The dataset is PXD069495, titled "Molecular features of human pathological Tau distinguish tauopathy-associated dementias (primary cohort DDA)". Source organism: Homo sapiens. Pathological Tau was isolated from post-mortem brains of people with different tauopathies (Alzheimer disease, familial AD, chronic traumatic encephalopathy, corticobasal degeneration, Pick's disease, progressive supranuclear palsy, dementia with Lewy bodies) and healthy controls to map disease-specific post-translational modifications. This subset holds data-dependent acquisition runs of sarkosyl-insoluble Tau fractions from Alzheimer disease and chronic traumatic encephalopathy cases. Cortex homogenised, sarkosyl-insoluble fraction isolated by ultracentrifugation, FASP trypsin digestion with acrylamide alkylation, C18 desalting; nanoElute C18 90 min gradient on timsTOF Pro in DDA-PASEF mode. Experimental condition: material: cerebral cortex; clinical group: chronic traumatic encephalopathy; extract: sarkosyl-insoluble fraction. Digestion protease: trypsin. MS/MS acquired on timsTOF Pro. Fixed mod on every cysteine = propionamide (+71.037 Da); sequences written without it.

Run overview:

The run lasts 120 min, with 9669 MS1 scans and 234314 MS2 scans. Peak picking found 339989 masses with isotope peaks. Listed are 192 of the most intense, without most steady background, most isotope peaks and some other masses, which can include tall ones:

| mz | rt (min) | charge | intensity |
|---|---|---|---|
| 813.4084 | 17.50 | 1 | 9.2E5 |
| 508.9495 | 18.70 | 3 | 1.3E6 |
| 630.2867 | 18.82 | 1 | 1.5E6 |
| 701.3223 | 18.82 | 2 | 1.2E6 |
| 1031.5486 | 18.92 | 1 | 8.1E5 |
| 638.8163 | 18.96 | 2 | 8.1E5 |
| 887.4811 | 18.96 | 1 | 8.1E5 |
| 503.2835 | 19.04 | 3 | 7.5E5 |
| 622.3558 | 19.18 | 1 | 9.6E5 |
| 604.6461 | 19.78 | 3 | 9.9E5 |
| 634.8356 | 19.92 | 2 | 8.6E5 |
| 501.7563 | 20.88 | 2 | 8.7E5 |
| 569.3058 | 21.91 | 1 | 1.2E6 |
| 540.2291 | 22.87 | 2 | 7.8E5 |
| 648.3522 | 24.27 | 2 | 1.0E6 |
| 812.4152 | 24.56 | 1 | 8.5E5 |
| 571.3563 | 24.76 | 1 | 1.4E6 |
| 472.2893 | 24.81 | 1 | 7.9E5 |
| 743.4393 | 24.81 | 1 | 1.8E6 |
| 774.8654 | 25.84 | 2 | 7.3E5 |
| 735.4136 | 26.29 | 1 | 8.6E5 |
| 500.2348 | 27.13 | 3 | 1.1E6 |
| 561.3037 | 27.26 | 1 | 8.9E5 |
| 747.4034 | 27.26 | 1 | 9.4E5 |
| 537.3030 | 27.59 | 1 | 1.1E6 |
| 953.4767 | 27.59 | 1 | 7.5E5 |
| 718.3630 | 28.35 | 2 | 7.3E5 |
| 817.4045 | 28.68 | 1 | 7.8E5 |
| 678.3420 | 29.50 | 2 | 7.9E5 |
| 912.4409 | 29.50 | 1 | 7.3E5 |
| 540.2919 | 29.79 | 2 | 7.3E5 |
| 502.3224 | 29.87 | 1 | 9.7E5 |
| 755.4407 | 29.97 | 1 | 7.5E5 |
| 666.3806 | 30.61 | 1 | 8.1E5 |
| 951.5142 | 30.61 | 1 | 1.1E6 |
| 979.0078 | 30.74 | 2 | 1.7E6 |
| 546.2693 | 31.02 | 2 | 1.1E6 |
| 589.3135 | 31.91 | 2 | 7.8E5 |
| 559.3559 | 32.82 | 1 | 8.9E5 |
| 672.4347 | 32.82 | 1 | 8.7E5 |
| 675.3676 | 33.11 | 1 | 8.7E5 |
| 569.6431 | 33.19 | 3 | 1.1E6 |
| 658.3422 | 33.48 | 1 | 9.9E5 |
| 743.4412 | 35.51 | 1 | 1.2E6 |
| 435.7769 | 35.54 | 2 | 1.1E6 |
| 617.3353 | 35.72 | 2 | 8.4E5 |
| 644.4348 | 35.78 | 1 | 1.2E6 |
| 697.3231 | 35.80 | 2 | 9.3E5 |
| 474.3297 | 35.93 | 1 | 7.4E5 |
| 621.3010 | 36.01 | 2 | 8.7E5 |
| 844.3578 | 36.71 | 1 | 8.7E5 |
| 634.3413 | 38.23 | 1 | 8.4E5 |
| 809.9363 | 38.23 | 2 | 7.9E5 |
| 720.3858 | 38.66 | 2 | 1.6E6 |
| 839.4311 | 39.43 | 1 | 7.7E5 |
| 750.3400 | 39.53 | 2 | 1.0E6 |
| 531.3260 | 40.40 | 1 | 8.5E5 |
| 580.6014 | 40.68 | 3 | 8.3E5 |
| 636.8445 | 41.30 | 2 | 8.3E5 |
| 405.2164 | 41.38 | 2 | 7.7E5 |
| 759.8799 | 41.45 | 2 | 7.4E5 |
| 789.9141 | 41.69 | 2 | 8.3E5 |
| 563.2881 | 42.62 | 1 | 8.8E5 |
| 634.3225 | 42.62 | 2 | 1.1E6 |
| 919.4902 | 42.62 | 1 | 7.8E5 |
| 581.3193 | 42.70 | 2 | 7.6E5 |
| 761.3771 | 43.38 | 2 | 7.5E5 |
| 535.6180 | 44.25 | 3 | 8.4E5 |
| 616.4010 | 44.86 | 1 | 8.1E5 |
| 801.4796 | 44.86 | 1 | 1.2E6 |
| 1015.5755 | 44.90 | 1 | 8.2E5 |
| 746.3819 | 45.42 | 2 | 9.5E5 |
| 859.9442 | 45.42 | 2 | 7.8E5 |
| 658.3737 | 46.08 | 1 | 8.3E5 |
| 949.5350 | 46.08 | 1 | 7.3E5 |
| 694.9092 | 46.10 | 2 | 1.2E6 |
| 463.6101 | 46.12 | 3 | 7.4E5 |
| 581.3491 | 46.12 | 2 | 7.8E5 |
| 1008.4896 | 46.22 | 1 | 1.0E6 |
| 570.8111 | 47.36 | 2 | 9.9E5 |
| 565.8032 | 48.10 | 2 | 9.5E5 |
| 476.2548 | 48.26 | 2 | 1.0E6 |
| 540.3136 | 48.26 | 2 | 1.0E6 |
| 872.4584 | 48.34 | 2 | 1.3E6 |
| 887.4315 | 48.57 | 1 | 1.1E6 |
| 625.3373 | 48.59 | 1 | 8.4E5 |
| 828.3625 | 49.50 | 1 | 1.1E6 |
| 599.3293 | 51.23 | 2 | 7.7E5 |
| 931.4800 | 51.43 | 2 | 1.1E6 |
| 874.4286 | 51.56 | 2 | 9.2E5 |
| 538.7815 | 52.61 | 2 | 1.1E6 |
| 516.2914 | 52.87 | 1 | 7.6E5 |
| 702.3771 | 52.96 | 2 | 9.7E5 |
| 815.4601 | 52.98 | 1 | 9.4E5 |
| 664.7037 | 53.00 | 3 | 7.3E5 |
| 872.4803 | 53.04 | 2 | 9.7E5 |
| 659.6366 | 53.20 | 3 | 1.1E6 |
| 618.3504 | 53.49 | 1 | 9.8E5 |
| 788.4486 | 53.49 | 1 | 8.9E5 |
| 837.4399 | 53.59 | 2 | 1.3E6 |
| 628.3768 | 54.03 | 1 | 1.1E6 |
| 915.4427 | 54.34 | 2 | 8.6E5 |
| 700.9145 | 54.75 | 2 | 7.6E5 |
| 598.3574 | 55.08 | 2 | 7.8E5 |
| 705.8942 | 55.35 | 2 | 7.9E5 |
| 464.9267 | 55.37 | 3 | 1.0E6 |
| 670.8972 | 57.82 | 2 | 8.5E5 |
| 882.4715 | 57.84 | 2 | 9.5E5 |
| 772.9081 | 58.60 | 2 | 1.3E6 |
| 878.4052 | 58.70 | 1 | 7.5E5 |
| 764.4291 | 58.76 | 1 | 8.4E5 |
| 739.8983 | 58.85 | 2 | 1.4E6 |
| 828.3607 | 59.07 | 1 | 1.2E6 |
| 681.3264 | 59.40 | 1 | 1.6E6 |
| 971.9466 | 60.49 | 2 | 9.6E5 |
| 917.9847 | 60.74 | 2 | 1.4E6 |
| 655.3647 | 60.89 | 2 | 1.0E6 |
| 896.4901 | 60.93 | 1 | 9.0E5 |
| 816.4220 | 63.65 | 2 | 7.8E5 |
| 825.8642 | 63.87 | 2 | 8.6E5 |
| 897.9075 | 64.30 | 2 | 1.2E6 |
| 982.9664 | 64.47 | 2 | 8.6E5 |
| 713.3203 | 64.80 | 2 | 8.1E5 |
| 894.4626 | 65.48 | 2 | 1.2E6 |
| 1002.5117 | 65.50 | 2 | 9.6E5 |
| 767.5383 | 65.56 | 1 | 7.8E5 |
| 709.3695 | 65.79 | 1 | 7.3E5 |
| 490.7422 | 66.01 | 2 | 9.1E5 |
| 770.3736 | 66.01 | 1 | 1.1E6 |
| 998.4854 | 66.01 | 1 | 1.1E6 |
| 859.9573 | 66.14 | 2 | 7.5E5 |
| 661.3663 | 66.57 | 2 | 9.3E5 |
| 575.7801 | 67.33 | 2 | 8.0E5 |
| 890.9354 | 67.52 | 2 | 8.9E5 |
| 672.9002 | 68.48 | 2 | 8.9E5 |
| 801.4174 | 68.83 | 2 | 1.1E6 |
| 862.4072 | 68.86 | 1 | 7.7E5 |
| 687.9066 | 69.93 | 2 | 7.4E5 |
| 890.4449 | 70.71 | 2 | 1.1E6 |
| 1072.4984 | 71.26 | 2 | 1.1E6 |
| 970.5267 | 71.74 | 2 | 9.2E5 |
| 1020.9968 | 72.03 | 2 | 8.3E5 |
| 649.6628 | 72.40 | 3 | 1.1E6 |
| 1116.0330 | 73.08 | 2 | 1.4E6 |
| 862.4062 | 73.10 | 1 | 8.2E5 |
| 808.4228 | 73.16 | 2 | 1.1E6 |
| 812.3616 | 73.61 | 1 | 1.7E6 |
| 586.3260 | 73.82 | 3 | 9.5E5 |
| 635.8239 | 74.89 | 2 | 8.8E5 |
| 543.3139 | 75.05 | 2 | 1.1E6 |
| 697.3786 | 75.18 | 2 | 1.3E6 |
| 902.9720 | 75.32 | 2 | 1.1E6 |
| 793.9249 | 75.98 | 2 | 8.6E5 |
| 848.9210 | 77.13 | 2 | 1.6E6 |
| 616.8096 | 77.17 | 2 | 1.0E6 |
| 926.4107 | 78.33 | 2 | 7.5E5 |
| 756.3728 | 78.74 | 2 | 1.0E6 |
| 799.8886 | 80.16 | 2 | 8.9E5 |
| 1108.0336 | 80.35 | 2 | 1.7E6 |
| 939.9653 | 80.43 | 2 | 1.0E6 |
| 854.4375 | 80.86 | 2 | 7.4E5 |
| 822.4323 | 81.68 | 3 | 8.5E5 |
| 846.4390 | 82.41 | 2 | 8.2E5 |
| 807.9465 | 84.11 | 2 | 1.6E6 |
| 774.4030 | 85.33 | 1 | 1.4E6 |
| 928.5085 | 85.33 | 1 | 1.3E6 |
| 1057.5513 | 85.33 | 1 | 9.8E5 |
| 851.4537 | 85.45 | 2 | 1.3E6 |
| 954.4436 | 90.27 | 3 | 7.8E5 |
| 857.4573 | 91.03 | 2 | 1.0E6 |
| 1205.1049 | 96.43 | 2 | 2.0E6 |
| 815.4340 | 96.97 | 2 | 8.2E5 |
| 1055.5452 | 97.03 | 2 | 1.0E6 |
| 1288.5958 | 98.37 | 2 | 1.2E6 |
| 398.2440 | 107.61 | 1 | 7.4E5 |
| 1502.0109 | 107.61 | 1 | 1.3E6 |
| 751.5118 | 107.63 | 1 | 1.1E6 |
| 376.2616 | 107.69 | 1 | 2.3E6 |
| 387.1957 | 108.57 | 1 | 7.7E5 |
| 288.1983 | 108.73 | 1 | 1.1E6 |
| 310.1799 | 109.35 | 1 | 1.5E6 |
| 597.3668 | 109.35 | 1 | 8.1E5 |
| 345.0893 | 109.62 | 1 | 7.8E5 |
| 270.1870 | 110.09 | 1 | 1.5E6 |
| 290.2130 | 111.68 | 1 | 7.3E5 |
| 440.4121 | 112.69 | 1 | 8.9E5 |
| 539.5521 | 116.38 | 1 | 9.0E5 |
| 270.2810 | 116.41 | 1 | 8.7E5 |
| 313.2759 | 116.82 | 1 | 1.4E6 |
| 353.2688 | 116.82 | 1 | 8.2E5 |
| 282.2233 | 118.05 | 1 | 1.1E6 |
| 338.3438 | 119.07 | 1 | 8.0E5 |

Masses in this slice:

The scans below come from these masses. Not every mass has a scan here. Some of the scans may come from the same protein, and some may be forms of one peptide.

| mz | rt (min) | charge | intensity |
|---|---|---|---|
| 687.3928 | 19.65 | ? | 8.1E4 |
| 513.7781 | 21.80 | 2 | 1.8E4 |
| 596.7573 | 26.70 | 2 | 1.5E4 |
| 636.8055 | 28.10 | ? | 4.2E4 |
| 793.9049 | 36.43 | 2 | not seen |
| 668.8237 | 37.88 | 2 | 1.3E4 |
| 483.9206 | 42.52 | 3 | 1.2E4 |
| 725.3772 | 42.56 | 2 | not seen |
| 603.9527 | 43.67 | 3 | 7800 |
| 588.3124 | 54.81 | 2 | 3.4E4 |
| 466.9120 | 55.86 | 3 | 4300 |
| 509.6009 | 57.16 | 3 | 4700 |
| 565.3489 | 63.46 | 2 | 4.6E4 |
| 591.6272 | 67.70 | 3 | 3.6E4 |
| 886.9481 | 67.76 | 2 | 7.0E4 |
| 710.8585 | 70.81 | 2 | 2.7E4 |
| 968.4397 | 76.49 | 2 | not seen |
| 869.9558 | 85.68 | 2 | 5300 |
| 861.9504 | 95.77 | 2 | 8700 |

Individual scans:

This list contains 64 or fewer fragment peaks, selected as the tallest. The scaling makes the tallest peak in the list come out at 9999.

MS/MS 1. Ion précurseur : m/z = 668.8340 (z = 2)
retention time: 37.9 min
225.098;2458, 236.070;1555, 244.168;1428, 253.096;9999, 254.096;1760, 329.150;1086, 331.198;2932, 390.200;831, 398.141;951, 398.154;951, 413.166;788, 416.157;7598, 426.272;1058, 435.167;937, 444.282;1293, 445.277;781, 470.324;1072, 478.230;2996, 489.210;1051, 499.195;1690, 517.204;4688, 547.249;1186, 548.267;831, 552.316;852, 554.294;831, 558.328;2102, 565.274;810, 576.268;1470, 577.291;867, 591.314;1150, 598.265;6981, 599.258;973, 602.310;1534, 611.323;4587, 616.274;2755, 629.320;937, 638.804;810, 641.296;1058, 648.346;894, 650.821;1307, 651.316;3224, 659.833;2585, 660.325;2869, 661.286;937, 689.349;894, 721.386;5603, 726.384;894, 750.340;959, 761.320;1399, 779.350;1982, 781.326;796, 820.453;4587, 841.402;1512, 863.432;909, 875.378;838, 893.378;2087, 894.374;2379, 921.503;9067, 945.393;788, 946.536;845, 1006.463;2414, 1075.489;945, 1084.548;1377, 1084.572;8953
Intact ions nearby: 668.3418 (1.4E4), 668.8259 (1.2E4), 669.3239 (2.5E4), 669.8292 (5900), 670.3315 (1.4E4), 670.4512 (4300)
ID: DHYTVYNLSPK
Estimated confidence: secure, 99%
Runners-up: none close
From: Auxilin (DNAJC6, O75061)
Fragment assignments: [(225.098, "a2"), (244.168, "y2"), (253.096, "b2"), (331.198, "y3"), (398.141, "b3-H2O"), (416.157, "b3"), (426.272, "y4-H2O"), (444.282, "y4"), (478.230, "internal TVYN"), (489.210, "a4"), (499.195, "b4-H2O"), (517.204, "b4"), (547.249, "b9++"), (558.328, "y5"), (598.265, "b5-H2O"), (602.310, "y10-H2O++"), (611.323, "y10++"), (616.274, "b5"), (659.833, "precursor-H2O++"), (660.325, "precursor-NH3++"), (721.386, "y6"), (761.320, "b6-H2O"), (779.350, "b6"), (820.453, "y7"), (875.378, "b7-H2O"), (893.378, "b7"), (894.374, "b7 isotope"), (921.503, "y8"), (1006.463, "b8"), (1075.489, "b9-H2O"), (1084.572, "y9")]

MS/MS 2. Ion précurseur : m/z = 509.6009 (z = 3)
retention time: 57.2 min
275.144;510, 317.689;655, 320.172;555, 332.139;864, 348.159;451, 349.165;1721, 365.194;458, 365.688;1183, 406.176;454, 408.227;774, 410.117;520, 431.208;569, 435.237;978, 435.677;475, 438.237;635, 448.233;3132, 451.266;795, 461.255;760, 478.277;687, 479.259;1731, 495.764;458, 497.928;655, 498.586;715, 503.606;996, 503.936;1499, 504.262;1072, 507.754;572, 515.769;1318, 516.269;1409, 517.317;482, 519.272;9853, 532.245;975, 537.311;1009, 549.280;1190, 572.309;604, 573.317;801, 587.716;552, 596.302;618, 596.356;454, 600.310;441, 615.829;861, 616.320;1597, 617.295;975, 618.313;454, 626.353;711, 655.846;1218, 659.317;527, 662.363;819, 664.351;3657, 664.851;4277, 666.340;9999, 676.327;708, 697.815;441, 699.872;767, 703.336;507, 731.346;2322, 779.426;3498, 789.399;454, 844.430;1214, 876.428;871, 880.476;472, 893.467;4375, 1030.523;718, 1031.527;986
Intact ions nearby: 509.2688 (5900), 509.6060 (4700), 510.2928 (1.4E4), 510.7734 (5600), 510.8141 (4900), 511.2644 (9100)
ID: QAPSLHNLFAVCR
Estimated confidence: secure, 99%
Runners-up: none close
From: Auxilin (DNAJC6, O75061)
Fragment assignments: [(332.139, "y2-NH3"), (349.165, "y2"), (365.194, "internal LHN"), (365.688, "b7-H2O++"), (431.208, "y3-NH3"), (435.237, "internal PSLH"), (448.233, "y3"), (478.277, "internal LHNL"), (479.259, "b5-H2O"), (495.764, "b9-H2O++"), (503.606, "precursor-H2O+++"), (503.936, "precursor-H2O+++ isotope"), (515.769, "y8++"), (516.269, "y8++ isotope"), (519.272, "y4"), (549.280, "internal PSLHN"), (572.309, "y9++"), (615.829, "y10++"), (616.320, "b6-H2O"), (655.846, "y11-NH3++"), (662.363, "internal PSLHNL"), (664.351, "y11++"), (664.851, "y11++ isotope"), (666.340, "y5"), (699.872, "y12++"), (731.346, "b7-NH3"), (779.426, "y6"), (844.430, "b8-NH3"), (893.467, "y7"), (1030.523, "y8")]

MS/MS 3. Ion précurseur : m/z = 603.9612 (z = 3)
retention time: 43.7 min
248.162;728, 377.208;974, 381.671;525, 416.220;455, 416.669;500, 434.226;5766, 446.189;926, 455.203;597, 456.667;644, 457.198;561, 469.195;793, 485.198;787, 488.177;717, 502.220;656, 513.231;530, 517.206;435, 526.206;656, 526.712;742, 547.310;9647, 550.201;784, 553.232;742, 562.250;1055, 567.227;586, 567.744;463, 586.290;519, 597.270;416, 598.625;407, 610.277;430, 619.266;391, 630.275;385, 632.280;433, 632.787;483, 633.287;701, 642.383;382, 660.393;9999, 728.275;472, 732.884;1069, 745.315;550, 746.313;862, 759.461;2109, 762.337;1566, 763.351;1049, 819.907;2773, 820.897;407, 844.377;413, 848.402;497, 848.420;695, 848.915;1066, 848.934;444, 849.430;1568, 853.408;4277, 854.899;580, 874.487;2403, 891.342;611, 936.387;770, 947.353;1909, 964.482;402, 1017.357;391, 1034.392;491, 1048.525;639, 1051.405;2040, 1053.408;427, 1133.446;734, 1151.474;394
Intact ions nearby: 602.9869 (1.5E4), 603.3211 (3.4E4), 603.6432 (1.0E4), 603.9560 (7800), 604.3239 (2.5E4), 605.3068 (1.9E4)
ID: NGCRPYCDVLIGETK
Estimated confidence: secure, 99%
Runners-up: none close
From: Auxilin (DNAJC6, O75061)
Fragment assignments: [(248.162, "y2"), (377.208, "y3"), (381.671, "b6++"), (416.220, "y4-H2O"), (434.226, "y4"), (485.198, "b4-NH3"), (502.220, "b4"), (517.206, "b8-H2O++"), (526.206, "b8++"), (526.712, "b8++ isotope"), (547.310, "y5"), (550.201, "internal PYCD"), (567.227, "b9-NH3++"), (632.280, "b10++"), (632.787, "b10++ isotope"), (633.287, "b10++ 2nd isotope"), (642.383, "y6-H2O"), (660.393, "y6"), (732.884, "y12++"), (745.315, "b6-NH3"), (759.461, "y7"), (762.337, "b6"), (819.907, "y13++"), (848.420, "y14++"), (848.915, "y14++ isotope"), (874.487, "y8"), (936.387, "b7"), (1034.392, "b8-NH3"), (1048.525, "y9"), (1051.405, "b8"), (1133.446, "b9-NH3")]

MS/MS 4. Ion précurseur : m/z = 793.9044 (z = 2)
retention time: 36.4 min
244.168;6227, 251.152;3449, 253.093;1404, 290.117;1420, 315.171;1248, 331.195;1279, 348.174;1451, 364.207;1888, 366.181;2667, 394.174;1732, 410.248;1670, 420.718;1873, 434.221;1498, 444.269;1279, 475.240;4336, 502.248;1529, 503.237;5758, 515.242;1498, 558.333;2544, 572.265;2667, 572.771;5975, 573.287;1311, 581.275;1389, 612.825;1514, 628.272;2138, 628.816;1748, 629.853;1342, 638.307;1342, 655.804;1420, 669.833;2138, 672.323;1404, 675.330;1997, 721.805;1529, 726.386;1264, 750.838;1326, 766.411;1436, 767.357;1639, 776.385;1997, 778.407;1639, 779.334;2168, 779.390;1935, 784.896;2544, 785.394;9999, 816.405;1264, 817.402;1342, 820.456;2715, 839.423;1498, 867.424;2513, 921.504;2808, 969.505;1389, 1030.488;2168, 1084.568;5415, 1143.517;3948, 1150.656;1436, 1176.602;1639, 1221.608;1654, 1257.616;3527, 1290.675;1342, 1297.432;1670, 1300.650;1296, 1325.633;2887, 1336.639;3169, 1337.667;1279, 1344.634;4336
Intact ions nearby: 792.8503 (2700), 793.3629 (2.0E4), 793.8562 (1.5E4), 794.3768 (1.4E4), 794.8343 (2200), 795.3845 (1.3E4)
Compared with scan 1, the neutral mass is about 250.14 Da heavier. Recurring here: that scan's y2, y3, y5, y7, y8 and y9. Moved by the same mass, divided by the ion's charge: that scan's b2 to 503.237 (b4 here), b4 to 767.357 (b6 here), b7 to 1143.517 (b9 here), b9++ to 672.323 (b11++ here).
ID: HLDHYTVYNLSPK
Estimated confidence: secure, 99%
Runners-up: none close
From: Auxilin (DNAJC6, O75061)
Fragment assignments: [(244.168, "y2"), (251.152, "b2"), (253.093, "internal DH"), (331.195, "y3"), (366.181, "b3"), (475.240, "a4"), (503.237, "b4"), (515.242, "b8++"), (558.333, "y5"), (572.265, "b9++"), (628.816, "b10++"), (672.323, "b11++"), (767.357, "b6"), (784.896, "precursor-H2O++"), (785.394, "precursor-NH3++"), (820.456, "y7"), (921.504, "y8"), (1084.568, "y9"), (1143.517, "b9"), (1221.608, "y10"), (1325.633, "b11-H2O"), (1336.639, "y11")]

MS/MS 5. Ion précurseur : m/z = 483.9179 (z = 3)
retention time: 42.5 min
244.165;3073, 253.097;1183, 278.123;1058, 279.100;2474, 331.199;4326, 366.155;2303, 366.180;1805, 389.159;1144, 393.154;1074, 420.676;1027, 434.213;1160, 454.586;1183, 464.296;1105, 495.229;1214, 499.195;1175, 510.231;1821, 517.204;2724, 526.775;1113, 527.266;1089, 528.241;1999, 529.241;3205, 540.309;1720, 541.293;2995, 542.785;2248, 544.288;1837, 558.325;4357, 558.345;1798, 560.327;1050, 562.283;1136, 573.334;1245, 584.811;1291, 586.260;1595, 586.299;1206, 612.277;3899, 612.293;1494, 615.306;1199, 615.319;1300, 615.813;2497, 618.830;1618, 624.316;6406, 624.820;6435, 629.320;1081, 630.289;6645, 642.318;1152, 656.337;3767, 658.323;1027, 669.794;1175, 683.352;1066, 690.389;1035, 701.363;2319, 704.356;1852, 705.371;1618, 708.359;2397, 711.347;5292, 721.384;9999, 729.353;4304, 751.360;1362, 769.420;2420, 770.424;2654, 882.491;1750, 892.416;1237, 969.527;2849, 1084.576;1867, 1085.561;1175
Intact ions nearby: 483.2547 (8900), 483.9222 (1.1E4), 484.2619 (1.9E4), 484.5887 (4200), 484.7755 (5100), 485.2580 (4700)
Relative to scan 1, this peptide measures about 113.08 Da heavier. The peaks in common include scan 1's y2, y3, y5, y6 and y9. Shifted by that mass: scan 1's b2 to 366.180 (b3 here), b3 to 529.241 (b4 here), b4 to 630.289 (b5 here), b5 to 729.353 (b6 here), b6 to 892.416 (b7 here).
ID: LDHYTVYNLSPK
Estimated confidence: secure, 99%
Runners-up: none close
From: Auxilin (DNAJC6, O75061)
Fragment assignments: [(244.165, "y2"), (331.199, "y3"), (366.180, "b3"), (495.229, "b8-NH3++"), (517.204, "internal DHYT"), (529.241, "b4"), (540.309, "y5-H2O"), (541.293, "y5-NH3"), (542.785, "y9++"), (558.325, "y5"), (612.277, "b5-H2O"), (630.289, "b5"), (701.363, "a6"), (704.356, "y6-NH3"), (711.347, "b6-H2O"), (721.384, "y6"), (729.353, "b6"), (892.416, "b7"), (1084.576, "y9")]

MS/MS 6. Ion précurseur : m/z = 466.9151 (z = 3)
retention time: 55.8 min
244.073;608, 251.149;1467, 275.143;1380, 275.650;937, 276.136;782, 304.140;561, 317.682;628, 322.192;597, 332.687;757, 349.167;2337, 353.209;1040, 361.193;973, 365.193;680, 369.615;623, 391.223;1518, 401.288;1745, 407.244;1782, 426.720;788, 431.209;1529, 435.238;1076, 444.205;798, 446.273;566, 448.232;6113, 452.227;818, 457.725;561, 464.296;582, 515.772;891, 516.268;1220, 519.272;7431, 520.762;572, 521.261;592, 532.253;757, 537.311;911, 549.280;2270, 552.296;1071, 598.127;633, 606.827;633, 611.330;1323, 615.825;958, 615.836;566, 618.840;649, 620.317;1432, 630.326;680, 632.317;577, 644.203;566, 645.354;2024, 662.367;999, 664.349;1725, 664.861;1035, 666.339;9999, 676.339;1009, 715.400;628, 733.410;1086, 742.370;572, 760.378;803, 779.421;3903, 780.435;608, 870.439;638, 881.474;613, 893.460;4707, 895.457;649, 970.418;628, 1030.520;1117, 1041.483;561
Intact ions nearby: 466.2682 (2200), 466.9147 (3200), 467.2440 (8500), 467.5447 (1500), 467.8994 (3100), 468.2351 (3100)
Compared with scan 2, this peptide measures about 128.06 Da lighter. Shared peaks include scan 2's y4, y5, y6, y7, y8, y8++, y10++ and y11++.
ID: APSLHNLFAVCR
Estimated confidence: secure, 99%
Runners-up: none close
From: Auxilin (DNAJC6, O75061)
Fragment assignments: [(251.149, "internal LH"), (349.167, "y2"), (365.193, "internal LHN"), (431.209, "y3-NH3"), (435.238, "internal PSLH"), (448.232, "y3"), (452.227, "internal SLHN"), (515.772, "y8++"), (519.272, "y4"), (549.280, "internal PSLHN"), (606.827, "y10-H2O++"), (615.825, "y10++"), (620.317, "b6"), (662.367, "internal PSLHNL"), (664.349, "y11++"), (666.339, "y5"), (715.400, "b7-H2O"), (733.410, "b7"), (779.421, "y6"), (893.460, "y7"), (1030.520, "y8")]

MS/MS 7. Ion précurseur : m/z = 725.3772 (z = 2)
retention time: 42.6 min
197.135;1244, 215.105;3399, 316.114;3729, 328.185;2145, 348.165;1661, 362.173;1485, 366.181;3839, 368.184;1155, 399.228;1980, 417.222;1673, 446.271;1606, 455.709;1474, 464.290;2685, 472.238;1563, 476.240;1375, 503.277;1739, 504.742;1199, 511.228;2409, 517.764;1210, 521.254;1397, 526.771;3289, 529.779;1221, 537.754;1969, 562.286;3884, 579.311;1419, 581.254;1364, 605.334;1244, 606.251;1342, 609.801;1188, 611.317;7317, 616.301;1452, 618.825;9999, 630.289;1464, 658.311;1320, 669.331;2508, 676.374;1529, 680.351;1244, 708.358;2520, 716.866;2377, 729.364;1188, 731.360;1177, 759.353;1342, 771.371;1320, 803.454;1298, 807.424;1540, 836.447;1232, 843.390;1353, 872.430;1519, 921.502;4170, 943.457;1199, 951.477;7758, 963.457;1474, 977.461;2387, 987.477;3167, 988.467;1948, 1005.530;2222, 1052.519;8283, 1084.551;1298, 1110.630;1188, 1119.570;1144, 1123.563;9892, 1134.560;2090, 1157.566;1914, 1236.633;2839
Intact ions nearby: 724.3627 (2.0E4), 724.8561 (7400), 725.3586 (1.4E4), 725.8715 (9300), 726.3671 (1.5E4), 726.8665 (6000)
Same neutral mass as scan 5, in a different charge state and at about the same time. Shared peaks include that scan's b3, b5, b6 and y9.
ID: LDHYTVYNLSPK
Estimated confidence: favoured, 70%
Runners-up: none close
From: Auxilin (DNAJC6, O75061), if the peptide is right
Fragment assignments: [(348.165, "b3-H2O"), (366.181, "b3"), (511.228, "b4-H2O"), (611.317, "y10++"), (630.289, "b5"), (716.866, "precursor-NH3++"), (729.364, "b6"), (921.502, "y8"), (988.467, "b8-H2O"), (1084.551, "y9")]

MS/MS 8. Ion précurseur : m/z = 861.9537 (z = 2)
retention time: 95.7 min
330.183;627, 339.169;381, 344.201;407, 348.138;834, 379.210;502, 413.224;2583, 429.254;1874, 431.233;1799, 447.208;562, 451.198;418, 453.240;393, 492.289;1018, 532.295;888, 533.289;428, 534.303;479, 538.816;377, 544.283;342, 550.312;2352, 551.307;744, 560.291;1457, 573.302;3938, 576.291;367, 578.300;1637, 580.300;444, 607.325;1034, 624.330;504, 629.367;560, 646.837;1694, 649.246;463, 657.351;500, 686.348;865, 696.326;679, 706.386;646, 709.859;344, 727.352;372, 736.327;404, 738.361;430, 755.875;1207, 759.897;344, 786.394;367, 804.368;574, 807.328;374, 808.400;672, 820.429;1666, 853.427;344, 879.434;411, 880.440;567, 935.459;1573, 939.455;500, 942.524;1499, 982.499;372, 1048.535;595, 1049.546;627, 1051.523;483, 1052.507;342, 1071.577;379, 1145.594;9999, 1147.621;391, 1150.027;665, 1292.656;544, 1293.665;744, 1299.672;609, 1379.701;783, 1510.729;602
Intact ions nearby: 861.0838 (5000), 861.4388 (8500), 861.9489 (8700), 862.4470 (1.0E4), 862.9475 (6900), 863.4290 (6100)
ID: IVMSFPLDNVDIGFR
Estimated confidence: secure, 99%
Runners-up: none close
From: Auxilin (DNAJC6, O75061)
Fragment assignments: [(344.201, "b3"), (379.210, "y3"), (413.224, "b4-H2O"), (431.233, "b4"), (492.289, "y4"), (560.291, "b5-H2O"), (573.302, "y10++"), (578.300, "b5"), (607.325, "y5"), (646.837, "y11++"), (657.351, "b6-H2O"), (706.386, "y6"), (755.875, "y13++"), (820.429, "y7"), (853.427, "precursor-NH3++"), (935.459, "y8"), (1048.535, "y9"), (1049.546, "y9 isotope"), (1145.594, "y10"), (1292.656, "y11"), (1293.665, "y11 isotope"), (1379.701, "y12"), (1510.729, "y13")]

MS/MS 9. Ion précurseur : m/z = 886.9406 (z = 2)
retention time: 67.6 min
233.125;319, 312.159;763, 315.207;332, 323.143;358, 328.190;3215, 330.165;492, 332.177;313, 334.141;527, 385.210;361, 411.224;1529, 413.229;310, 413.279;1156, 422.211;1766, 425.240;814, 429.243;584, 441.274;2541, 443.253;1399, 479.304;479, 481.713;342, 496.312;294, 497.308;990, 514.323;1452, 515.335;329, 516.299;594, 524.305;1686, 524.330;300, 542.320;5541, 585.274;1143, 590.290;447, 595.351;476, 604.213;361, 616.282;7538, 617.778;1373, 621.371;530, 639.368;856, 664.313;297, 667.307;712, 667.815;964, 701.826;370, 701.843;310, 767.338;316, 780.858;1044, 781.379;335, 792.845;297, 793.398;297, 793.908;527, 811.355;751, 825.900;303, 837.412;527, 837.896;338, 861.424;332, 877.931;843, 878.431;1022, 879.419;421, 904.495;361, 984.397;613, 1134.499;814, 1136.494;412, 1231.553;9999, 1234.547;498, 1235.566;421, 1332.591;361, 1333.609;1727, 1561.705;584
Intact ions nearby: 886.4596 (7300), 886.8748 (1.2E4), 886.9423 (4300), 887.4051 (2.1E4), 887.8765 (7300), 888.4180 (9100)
ID: VIDLTPPWEHYCTK
Estimated confidence: secure, 99%
Runners-up: none close
From: Auxilin (DNAJC6, O75061)
Fragment assignments: [(328.190, "b3"), (330.165, "internal DLT"), (413.279, "a4"), (422.211, "y3"), (441.274, "b4"), (443.253, "internal IDLT"), (514.323, "a5"), (524.305, "b5-H2O"), (542.320, "b5"), (585.274, "y4"), (616.282, "y9++"), (621.371, "b6-H2O"), (639.368, "b6"), (780.858, "y12++"), (837.412, "y13++"), (877.931, "precursor-H2O++"), (878.431, "precursor-NH3++"), (904.495, "b8-H2O"), (1134.499, "y8"), (1231.553, "y9"), (1332.591, "y10")]

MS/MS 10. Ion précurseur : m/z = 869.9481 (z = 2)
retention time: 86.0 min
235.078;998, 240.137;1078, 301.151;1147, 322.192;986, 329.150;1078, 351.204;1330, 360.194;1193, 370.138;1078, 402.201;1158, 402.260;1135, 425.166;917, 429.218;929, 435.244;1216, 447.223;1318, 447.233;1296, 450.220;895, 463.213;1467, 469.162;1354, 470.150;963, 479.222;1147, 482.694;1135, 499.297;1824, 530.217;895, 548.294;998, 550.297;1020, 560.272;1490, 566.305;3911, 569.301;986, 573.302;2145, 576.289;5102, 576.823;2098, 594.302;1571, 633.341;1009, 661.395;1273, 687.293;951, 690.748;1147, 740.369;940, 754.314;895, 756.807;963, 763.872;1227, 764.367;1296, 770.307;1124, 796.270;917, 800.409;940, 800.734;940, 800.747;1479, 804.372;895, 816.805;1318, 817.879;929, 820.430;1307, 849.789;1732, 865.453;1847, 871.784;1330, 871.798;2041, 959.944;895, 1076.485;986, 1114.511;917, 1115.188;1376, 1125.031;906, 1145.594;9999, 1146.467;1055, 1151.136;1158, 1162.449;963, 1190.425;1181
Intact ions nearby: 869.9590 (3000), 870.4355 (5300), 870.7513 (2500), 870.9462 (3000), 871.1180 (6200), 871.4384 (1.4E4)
Against scan 8, this peptide measures about 15.99 Da heavier. Recurring here: that scan's y7, y10 and y10++. Shifted by that mass, divided by the ion's charge: scan 8's b3 to 360.194, b4 to 447.223, b5 to 594.302, y13++ to 763.872.
ID: IVM[Oxidation]SFPLDNVDIGFR
Estimated confidence: favoured, 75%
Runners-up: none close
From: Auxilin (DNAJC6, O75061), if the peptide is right
Fragment assignments: [(322.192, "y2"), (360.194, "b3"), (402.201, "y7-NH3++"), (429.218, "b4-H2O"), (447.223, "b4"), (573.302, "y10++"), (576.289, "b5-H2O"), (594.302, "b5"), (763.872, "y13++"), (764.367, "y13++ isotope"), (820.430, "y7"), (1145.594, "y10")]

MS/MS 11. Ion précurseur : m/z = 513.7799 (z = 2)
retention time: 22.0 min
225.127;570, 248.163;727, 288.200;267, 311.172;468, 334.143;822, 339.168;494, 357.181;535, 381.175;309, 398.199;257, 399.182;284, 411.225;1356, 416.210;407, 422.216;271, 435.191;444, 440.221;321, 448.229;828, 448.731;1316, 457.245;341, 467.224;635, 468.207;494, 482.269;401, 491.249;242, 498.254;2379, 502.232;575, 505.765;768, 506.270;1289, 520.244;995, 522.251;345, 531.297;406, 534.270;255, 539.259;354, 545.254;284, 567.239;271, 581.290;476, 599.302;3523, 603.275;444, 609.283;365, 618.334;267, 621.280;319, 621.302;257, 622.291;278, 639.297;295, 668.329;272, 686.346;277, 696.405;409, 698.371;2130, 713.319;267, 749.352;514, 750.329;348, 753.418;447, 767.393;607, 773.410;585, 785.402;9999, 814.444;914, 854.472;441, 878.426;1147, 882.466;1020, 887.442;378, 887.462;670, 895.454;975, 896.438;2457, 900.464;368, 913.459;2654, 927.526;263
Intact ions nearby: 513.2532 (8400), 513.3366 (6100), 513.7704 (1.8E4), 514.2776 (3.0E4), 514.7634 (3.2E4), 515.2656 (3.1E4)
ID: IQSVTSYTK
Estimated confidence: secure, 99%
Runners-up: none close
From: Auxilin (DNAJC6, O75061)
Fragment assignments: [(225.127, "b2-NH3"), (248.163, "y2"), (311.172, "b3-H2O"), (411.225, "y3"), (416.210, "internal QSVT"), (448.229, "y8-H2O++"), (498.254, "y4"), (581.290, "y5-H2O"), (599.302, "y5"), (698.371, "y6"), (767.393, "y7-H2O"), (785.402, "y7"), (895.454, "y8-H2O"), (896.438, "y8-NH3"), (913.459, "y8")]

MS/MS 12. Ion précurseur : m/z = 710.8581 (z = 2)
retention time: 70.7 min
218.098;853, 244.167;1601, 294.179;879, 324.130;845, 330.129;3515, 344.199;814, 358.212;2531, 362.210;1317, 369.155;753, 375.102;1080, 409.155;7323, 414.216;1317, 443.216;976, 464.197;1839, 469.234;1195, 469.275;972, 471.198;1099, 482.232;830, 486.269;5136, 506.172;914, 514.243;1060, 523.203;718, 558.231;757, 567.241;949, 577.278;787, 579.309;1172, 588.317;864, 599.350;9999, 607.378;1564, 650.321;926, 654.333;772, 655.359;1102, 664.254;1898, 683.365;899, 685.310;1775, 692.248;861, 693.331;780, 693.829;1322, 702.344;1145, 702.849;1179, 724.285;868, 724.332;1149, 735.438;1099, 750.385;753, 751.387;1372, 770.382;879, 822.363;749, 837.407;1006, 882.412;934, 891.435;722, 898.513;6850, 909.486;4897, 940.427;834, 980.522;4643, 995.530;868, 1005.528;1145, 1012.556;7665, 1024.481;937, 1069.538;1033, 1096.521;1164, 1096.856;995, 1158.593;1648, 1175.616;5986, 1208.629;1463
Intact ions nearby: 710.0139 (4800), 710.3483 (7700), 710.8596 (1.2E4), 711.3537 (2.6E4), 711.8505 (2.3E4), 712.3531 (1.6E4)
ID: NMYNWLLQNPK
Estimated confidence: secure, 99%
Runners-up: none close
From: Auxilin (DNAJC6, O75061)
Fragment assignments: [(218.098, "a2"), (244.167, "y2"), (358.212, "y3"), (409.155, "b3"), (414.216, "internal NWL"), (464.197, "internal YNW"), (469.234, "y4-NH3"), (469.275, "internal LLQN"), (486.269, "y4"), (506.172, "b4-NH3"), (523.203, "b4"), (577.278, "internal YNWL"), (588.317, "y9++"), (599.350, "y5"), (692.248, "b5-NH3"), (702.344, "precursor-NH3++"), (702.849, "precursor-NH3++ isotope"), (822.363, "b6"), (898.513, "y7"), (995.530, "y8-NH3"), (1012.556, "y8"), (1158.593, "y9-NH3"), (1175.616, "y9")]

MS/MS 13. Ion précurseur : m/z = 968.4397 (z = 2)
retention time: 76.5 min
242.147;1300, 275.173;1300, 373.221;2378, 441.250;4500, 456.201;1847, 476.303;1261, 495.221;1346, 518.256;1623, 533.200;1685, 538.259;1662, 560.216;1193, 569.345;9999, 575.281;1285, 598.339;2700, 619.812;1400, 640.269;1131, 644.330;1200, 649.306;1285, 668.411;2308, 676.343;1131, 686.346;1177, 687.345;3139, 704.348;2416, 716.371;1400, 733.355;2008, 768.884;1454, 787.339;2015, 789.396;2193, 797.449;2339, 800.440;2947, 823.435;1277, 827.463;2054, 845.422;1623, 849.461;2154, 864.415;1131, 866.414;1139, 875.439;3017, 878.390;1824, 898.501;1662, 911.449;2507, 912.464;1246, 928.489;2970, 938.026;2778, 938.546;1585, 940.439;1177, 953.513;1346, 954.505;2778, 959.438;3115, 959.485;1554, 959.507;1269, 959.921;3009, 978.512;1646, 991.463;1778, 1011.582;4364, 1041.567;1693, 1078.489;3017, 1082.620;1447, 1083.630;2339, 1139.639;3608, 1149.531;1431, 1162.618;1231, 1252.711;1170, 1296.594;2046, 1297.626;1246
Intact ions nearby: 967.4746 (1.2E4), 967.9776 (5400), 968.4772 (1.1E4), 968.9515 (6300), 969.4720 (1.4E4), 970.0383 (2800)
ID: YGQSGFFASLCWQDQK
Estimated confidence: secure, 99%
Runners-up: none close
From: Auxilin (DNAJC6, O75061)
Fragment assignments: [(275.173, "y2"), (518.256, "y4"), (575.281, "y9++"), (640.269, "b6"), (704.348, "y5"), (787.339, "b7"), (878.390, "y6"), (959.438, "precursor-H2O++"), (959.921, "precursor-NH3++"), (991.463, "y7"), (1078.489, "y8"), (1149.531, "y9"), (1296.594, "y10")]

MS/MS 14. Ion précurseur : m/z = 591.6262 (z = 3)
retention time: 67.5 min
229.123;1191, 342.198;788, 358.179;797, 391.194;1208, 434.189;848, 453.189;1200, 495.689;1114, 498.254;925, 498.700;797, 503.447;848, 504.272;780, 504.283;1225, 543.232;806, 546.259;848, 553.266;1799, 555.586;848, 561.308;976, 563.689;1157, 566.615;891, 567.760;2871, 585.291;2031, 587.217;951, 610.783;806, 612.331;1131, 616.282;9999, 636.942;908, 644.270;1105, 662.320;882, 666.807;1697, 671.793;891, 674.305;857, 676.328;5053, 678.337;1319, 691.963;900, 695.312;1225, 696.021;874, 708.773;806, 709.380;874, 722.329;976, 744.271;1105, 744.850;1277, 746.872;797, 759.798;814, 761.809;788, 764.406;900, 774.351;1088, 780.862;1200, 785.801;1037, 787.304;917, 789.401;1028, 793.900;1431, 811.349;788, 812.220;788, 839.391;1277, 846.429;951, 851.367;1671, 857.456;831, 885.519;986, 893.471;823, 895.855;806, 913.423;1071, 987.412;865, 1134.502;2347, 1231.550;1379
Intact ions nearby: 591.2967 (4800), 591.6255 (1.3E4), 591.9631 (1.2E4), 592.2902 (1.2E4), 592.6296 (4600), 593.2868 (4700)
The same neutral mass as scan 9, at another charge and at about the same time. Shared peaks include that scan's y8, y9, y9++ and y12++.
ID: VIDLTPPWEHYCTK
Estimated confidence: secure, 99%
Runners-up: none close
From: Auxilin (DNAJC6, O75061)
Fragment assignments: [(453.189, "internal WEH"), (567.760, "y8++"), (616.282, "y9++"), (666.807, "y10++"), (676.328, "b11++"), (722.329, "y5"), (780.862, "y12++"), (851.367, "y6"), (1134.502, "y8"), (1231.550, "y9")]

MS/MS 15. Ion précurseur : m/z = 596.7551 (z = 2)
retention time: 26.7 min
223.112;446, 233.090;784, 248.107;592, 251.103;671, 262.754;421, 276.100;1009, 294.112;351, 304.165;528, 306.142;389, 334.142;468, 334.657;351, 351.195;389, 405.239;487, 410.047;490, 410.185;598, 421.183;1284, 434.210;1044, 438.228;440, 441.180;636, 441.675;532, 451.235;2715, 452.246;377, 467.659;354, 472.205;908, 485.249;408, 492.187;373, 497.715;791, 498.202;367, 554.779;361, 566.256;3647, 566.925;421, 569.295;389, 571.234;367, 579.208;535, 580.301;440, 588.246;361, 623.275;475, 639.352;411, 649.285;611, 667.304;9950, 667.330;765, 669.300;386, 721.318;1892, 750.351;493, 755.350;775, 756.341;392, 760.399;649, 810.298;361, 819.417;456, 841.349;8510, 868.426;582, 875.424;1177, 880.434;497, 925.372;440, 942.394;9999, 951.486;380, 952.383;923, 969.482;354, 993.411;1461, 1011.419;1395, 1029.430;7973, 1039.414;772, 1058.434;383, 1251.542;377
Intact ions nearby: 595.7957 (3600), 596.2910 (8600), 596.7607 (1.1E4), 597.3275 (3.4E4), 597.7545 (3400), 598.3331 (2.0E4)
ID: YSTCTDFER
Estimated confidence: secure, 99%
Runners-up: none close
From: Auxilin (DNAJC6, O75061)
Fragment assignments: [(233.090, "b2-H2O"), (248.107, "internal TC-CO"), (251.103, "b2"), (276.100, "internal TC"), (304.165, "y2"), (334.142, "b3-H2O"), (421.183, "y6++"), (451.235, "y3"), (566.256, "y4"), (667.304, "y5"), (841.349, "y6"), (925.372, "y7-NH3"), (942.394, "y7"), (1011.419, "y8-H2O"), (1029.430, "y8")]

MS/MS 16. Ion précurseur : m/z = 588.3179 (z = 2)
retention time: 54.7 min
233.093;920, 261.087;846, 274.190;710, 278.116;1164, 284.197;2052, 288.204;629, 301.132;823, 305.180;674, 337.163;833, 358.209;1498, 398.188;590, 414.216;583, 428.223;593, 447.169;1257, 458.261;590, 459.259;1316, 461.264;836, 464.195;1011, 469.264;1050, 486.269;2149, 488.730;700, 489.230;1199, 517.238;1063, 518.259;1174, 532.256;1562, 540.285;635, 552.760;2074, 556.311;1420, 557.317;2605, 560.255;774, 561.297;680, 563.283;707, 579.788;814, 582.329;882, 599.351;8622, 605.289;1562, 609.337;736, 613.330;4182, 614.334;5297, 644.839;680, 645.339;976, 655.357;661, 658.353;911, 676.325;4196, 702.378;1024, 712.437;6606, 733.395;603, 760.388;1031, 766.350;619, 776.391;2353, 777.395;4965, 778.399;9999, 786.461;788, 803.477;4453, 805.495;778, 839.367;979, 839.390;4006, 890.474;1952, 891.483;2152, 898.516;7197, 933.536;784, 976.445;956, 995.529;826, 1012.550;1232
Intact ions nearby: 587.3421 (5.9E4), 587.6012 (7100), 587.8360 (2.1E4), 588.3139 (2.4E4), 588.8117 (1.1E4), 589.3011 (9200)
Relative to scan 12, the neutral mass is about 245.08 Da lighter. Shared peaks include scan 12's y3, y4, y5, y7 and y8. Moved by the same mass: that scan's b4 to 278.116 (b2 here).
ID: YNWLLQNPK
Estimated confidence: secure, 99%
Runners-up: none close
From: Auxilin (DNAJC6, O75061)
Fragment assignments: [(261.087, "b2-NH3"), (278.116, "b2"), (358.209, "y3"), (414.216, "internal NWL"), (447.169, "b3-NH3"), (464.195, "b3"), (486.269, "y4"), (560.255, "b4-NH3"), (582.329, "y5-NH3"), (599.351, "y5"), (712.437, "y6"), (898.516, "y7"), (995.529, "y8-NH3"), (1012.550, "y8")]

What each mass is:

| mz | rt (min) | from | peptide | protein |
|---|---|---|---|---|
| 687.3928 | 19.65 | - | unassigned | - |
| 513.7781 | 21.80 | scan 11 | IQSVTSYTK | DNAJC6 |
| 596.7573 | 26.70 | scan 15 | YSTCTDFER | DNAJC6 |
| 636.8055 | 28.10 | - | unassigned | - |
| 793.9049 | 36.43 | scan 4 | HLDHYTVYNLSPK | DNAJC6 |
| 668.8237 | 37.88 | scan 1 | DHYTVYNLSPK | DNAJC6 |
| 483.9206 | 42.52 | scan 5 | LDHYTVYNLSPK | DNAJC6 |
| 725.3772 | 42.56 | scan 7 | LDHYTVYNLSPK (uncertain) | DNAJC6, if the peptide is right |
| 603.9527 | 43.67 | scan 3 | NGCRPYCDVLIGETK | DNAJC6 |
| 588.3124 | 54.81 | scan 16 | YNWLLQNPK | DNAJC6 |
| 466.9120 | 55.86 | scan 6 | APSLHNLFAVCR | DNAJC6 |
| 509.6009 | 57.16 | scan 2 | QAPSLHNLFAVCR | DNAJC6 |
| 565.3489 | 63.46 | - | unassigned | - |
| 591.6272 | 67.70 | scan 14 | VIDLTPPWEHYCTK | DNAJC6 |
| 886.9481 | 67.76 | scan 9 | VIDLTPPWEHYCTK | DNAJC6 |
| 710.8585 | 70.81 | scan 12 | NMYNWLLQNPK | DNAJC6 |
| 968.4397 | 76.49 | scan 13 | YGQSGFFASLCWQDQK | DNAJC6 |
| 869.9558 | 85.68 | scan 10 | IVM[Oxidation]SFPLDNVDIGFR (uncertain) | DNAJC6, if the peptide is right |
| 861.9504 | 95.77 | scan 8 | IVMSFPLDNVDIGFR | DNAJC6 |

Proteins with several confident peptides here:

- Scans 1, 2, 3, 4, 5, 6, 8, 9, 11, 12, 13, 14, 15 and 16: 13 peptides of Auxilin (DNAJC6, O75061). These scans cover residues 53-61, 74-88, 102-114, 134-157, 249-263, 265-273, 371-384 and 420-435 of its 913 residues. Scans 7 and 10 may belong here too.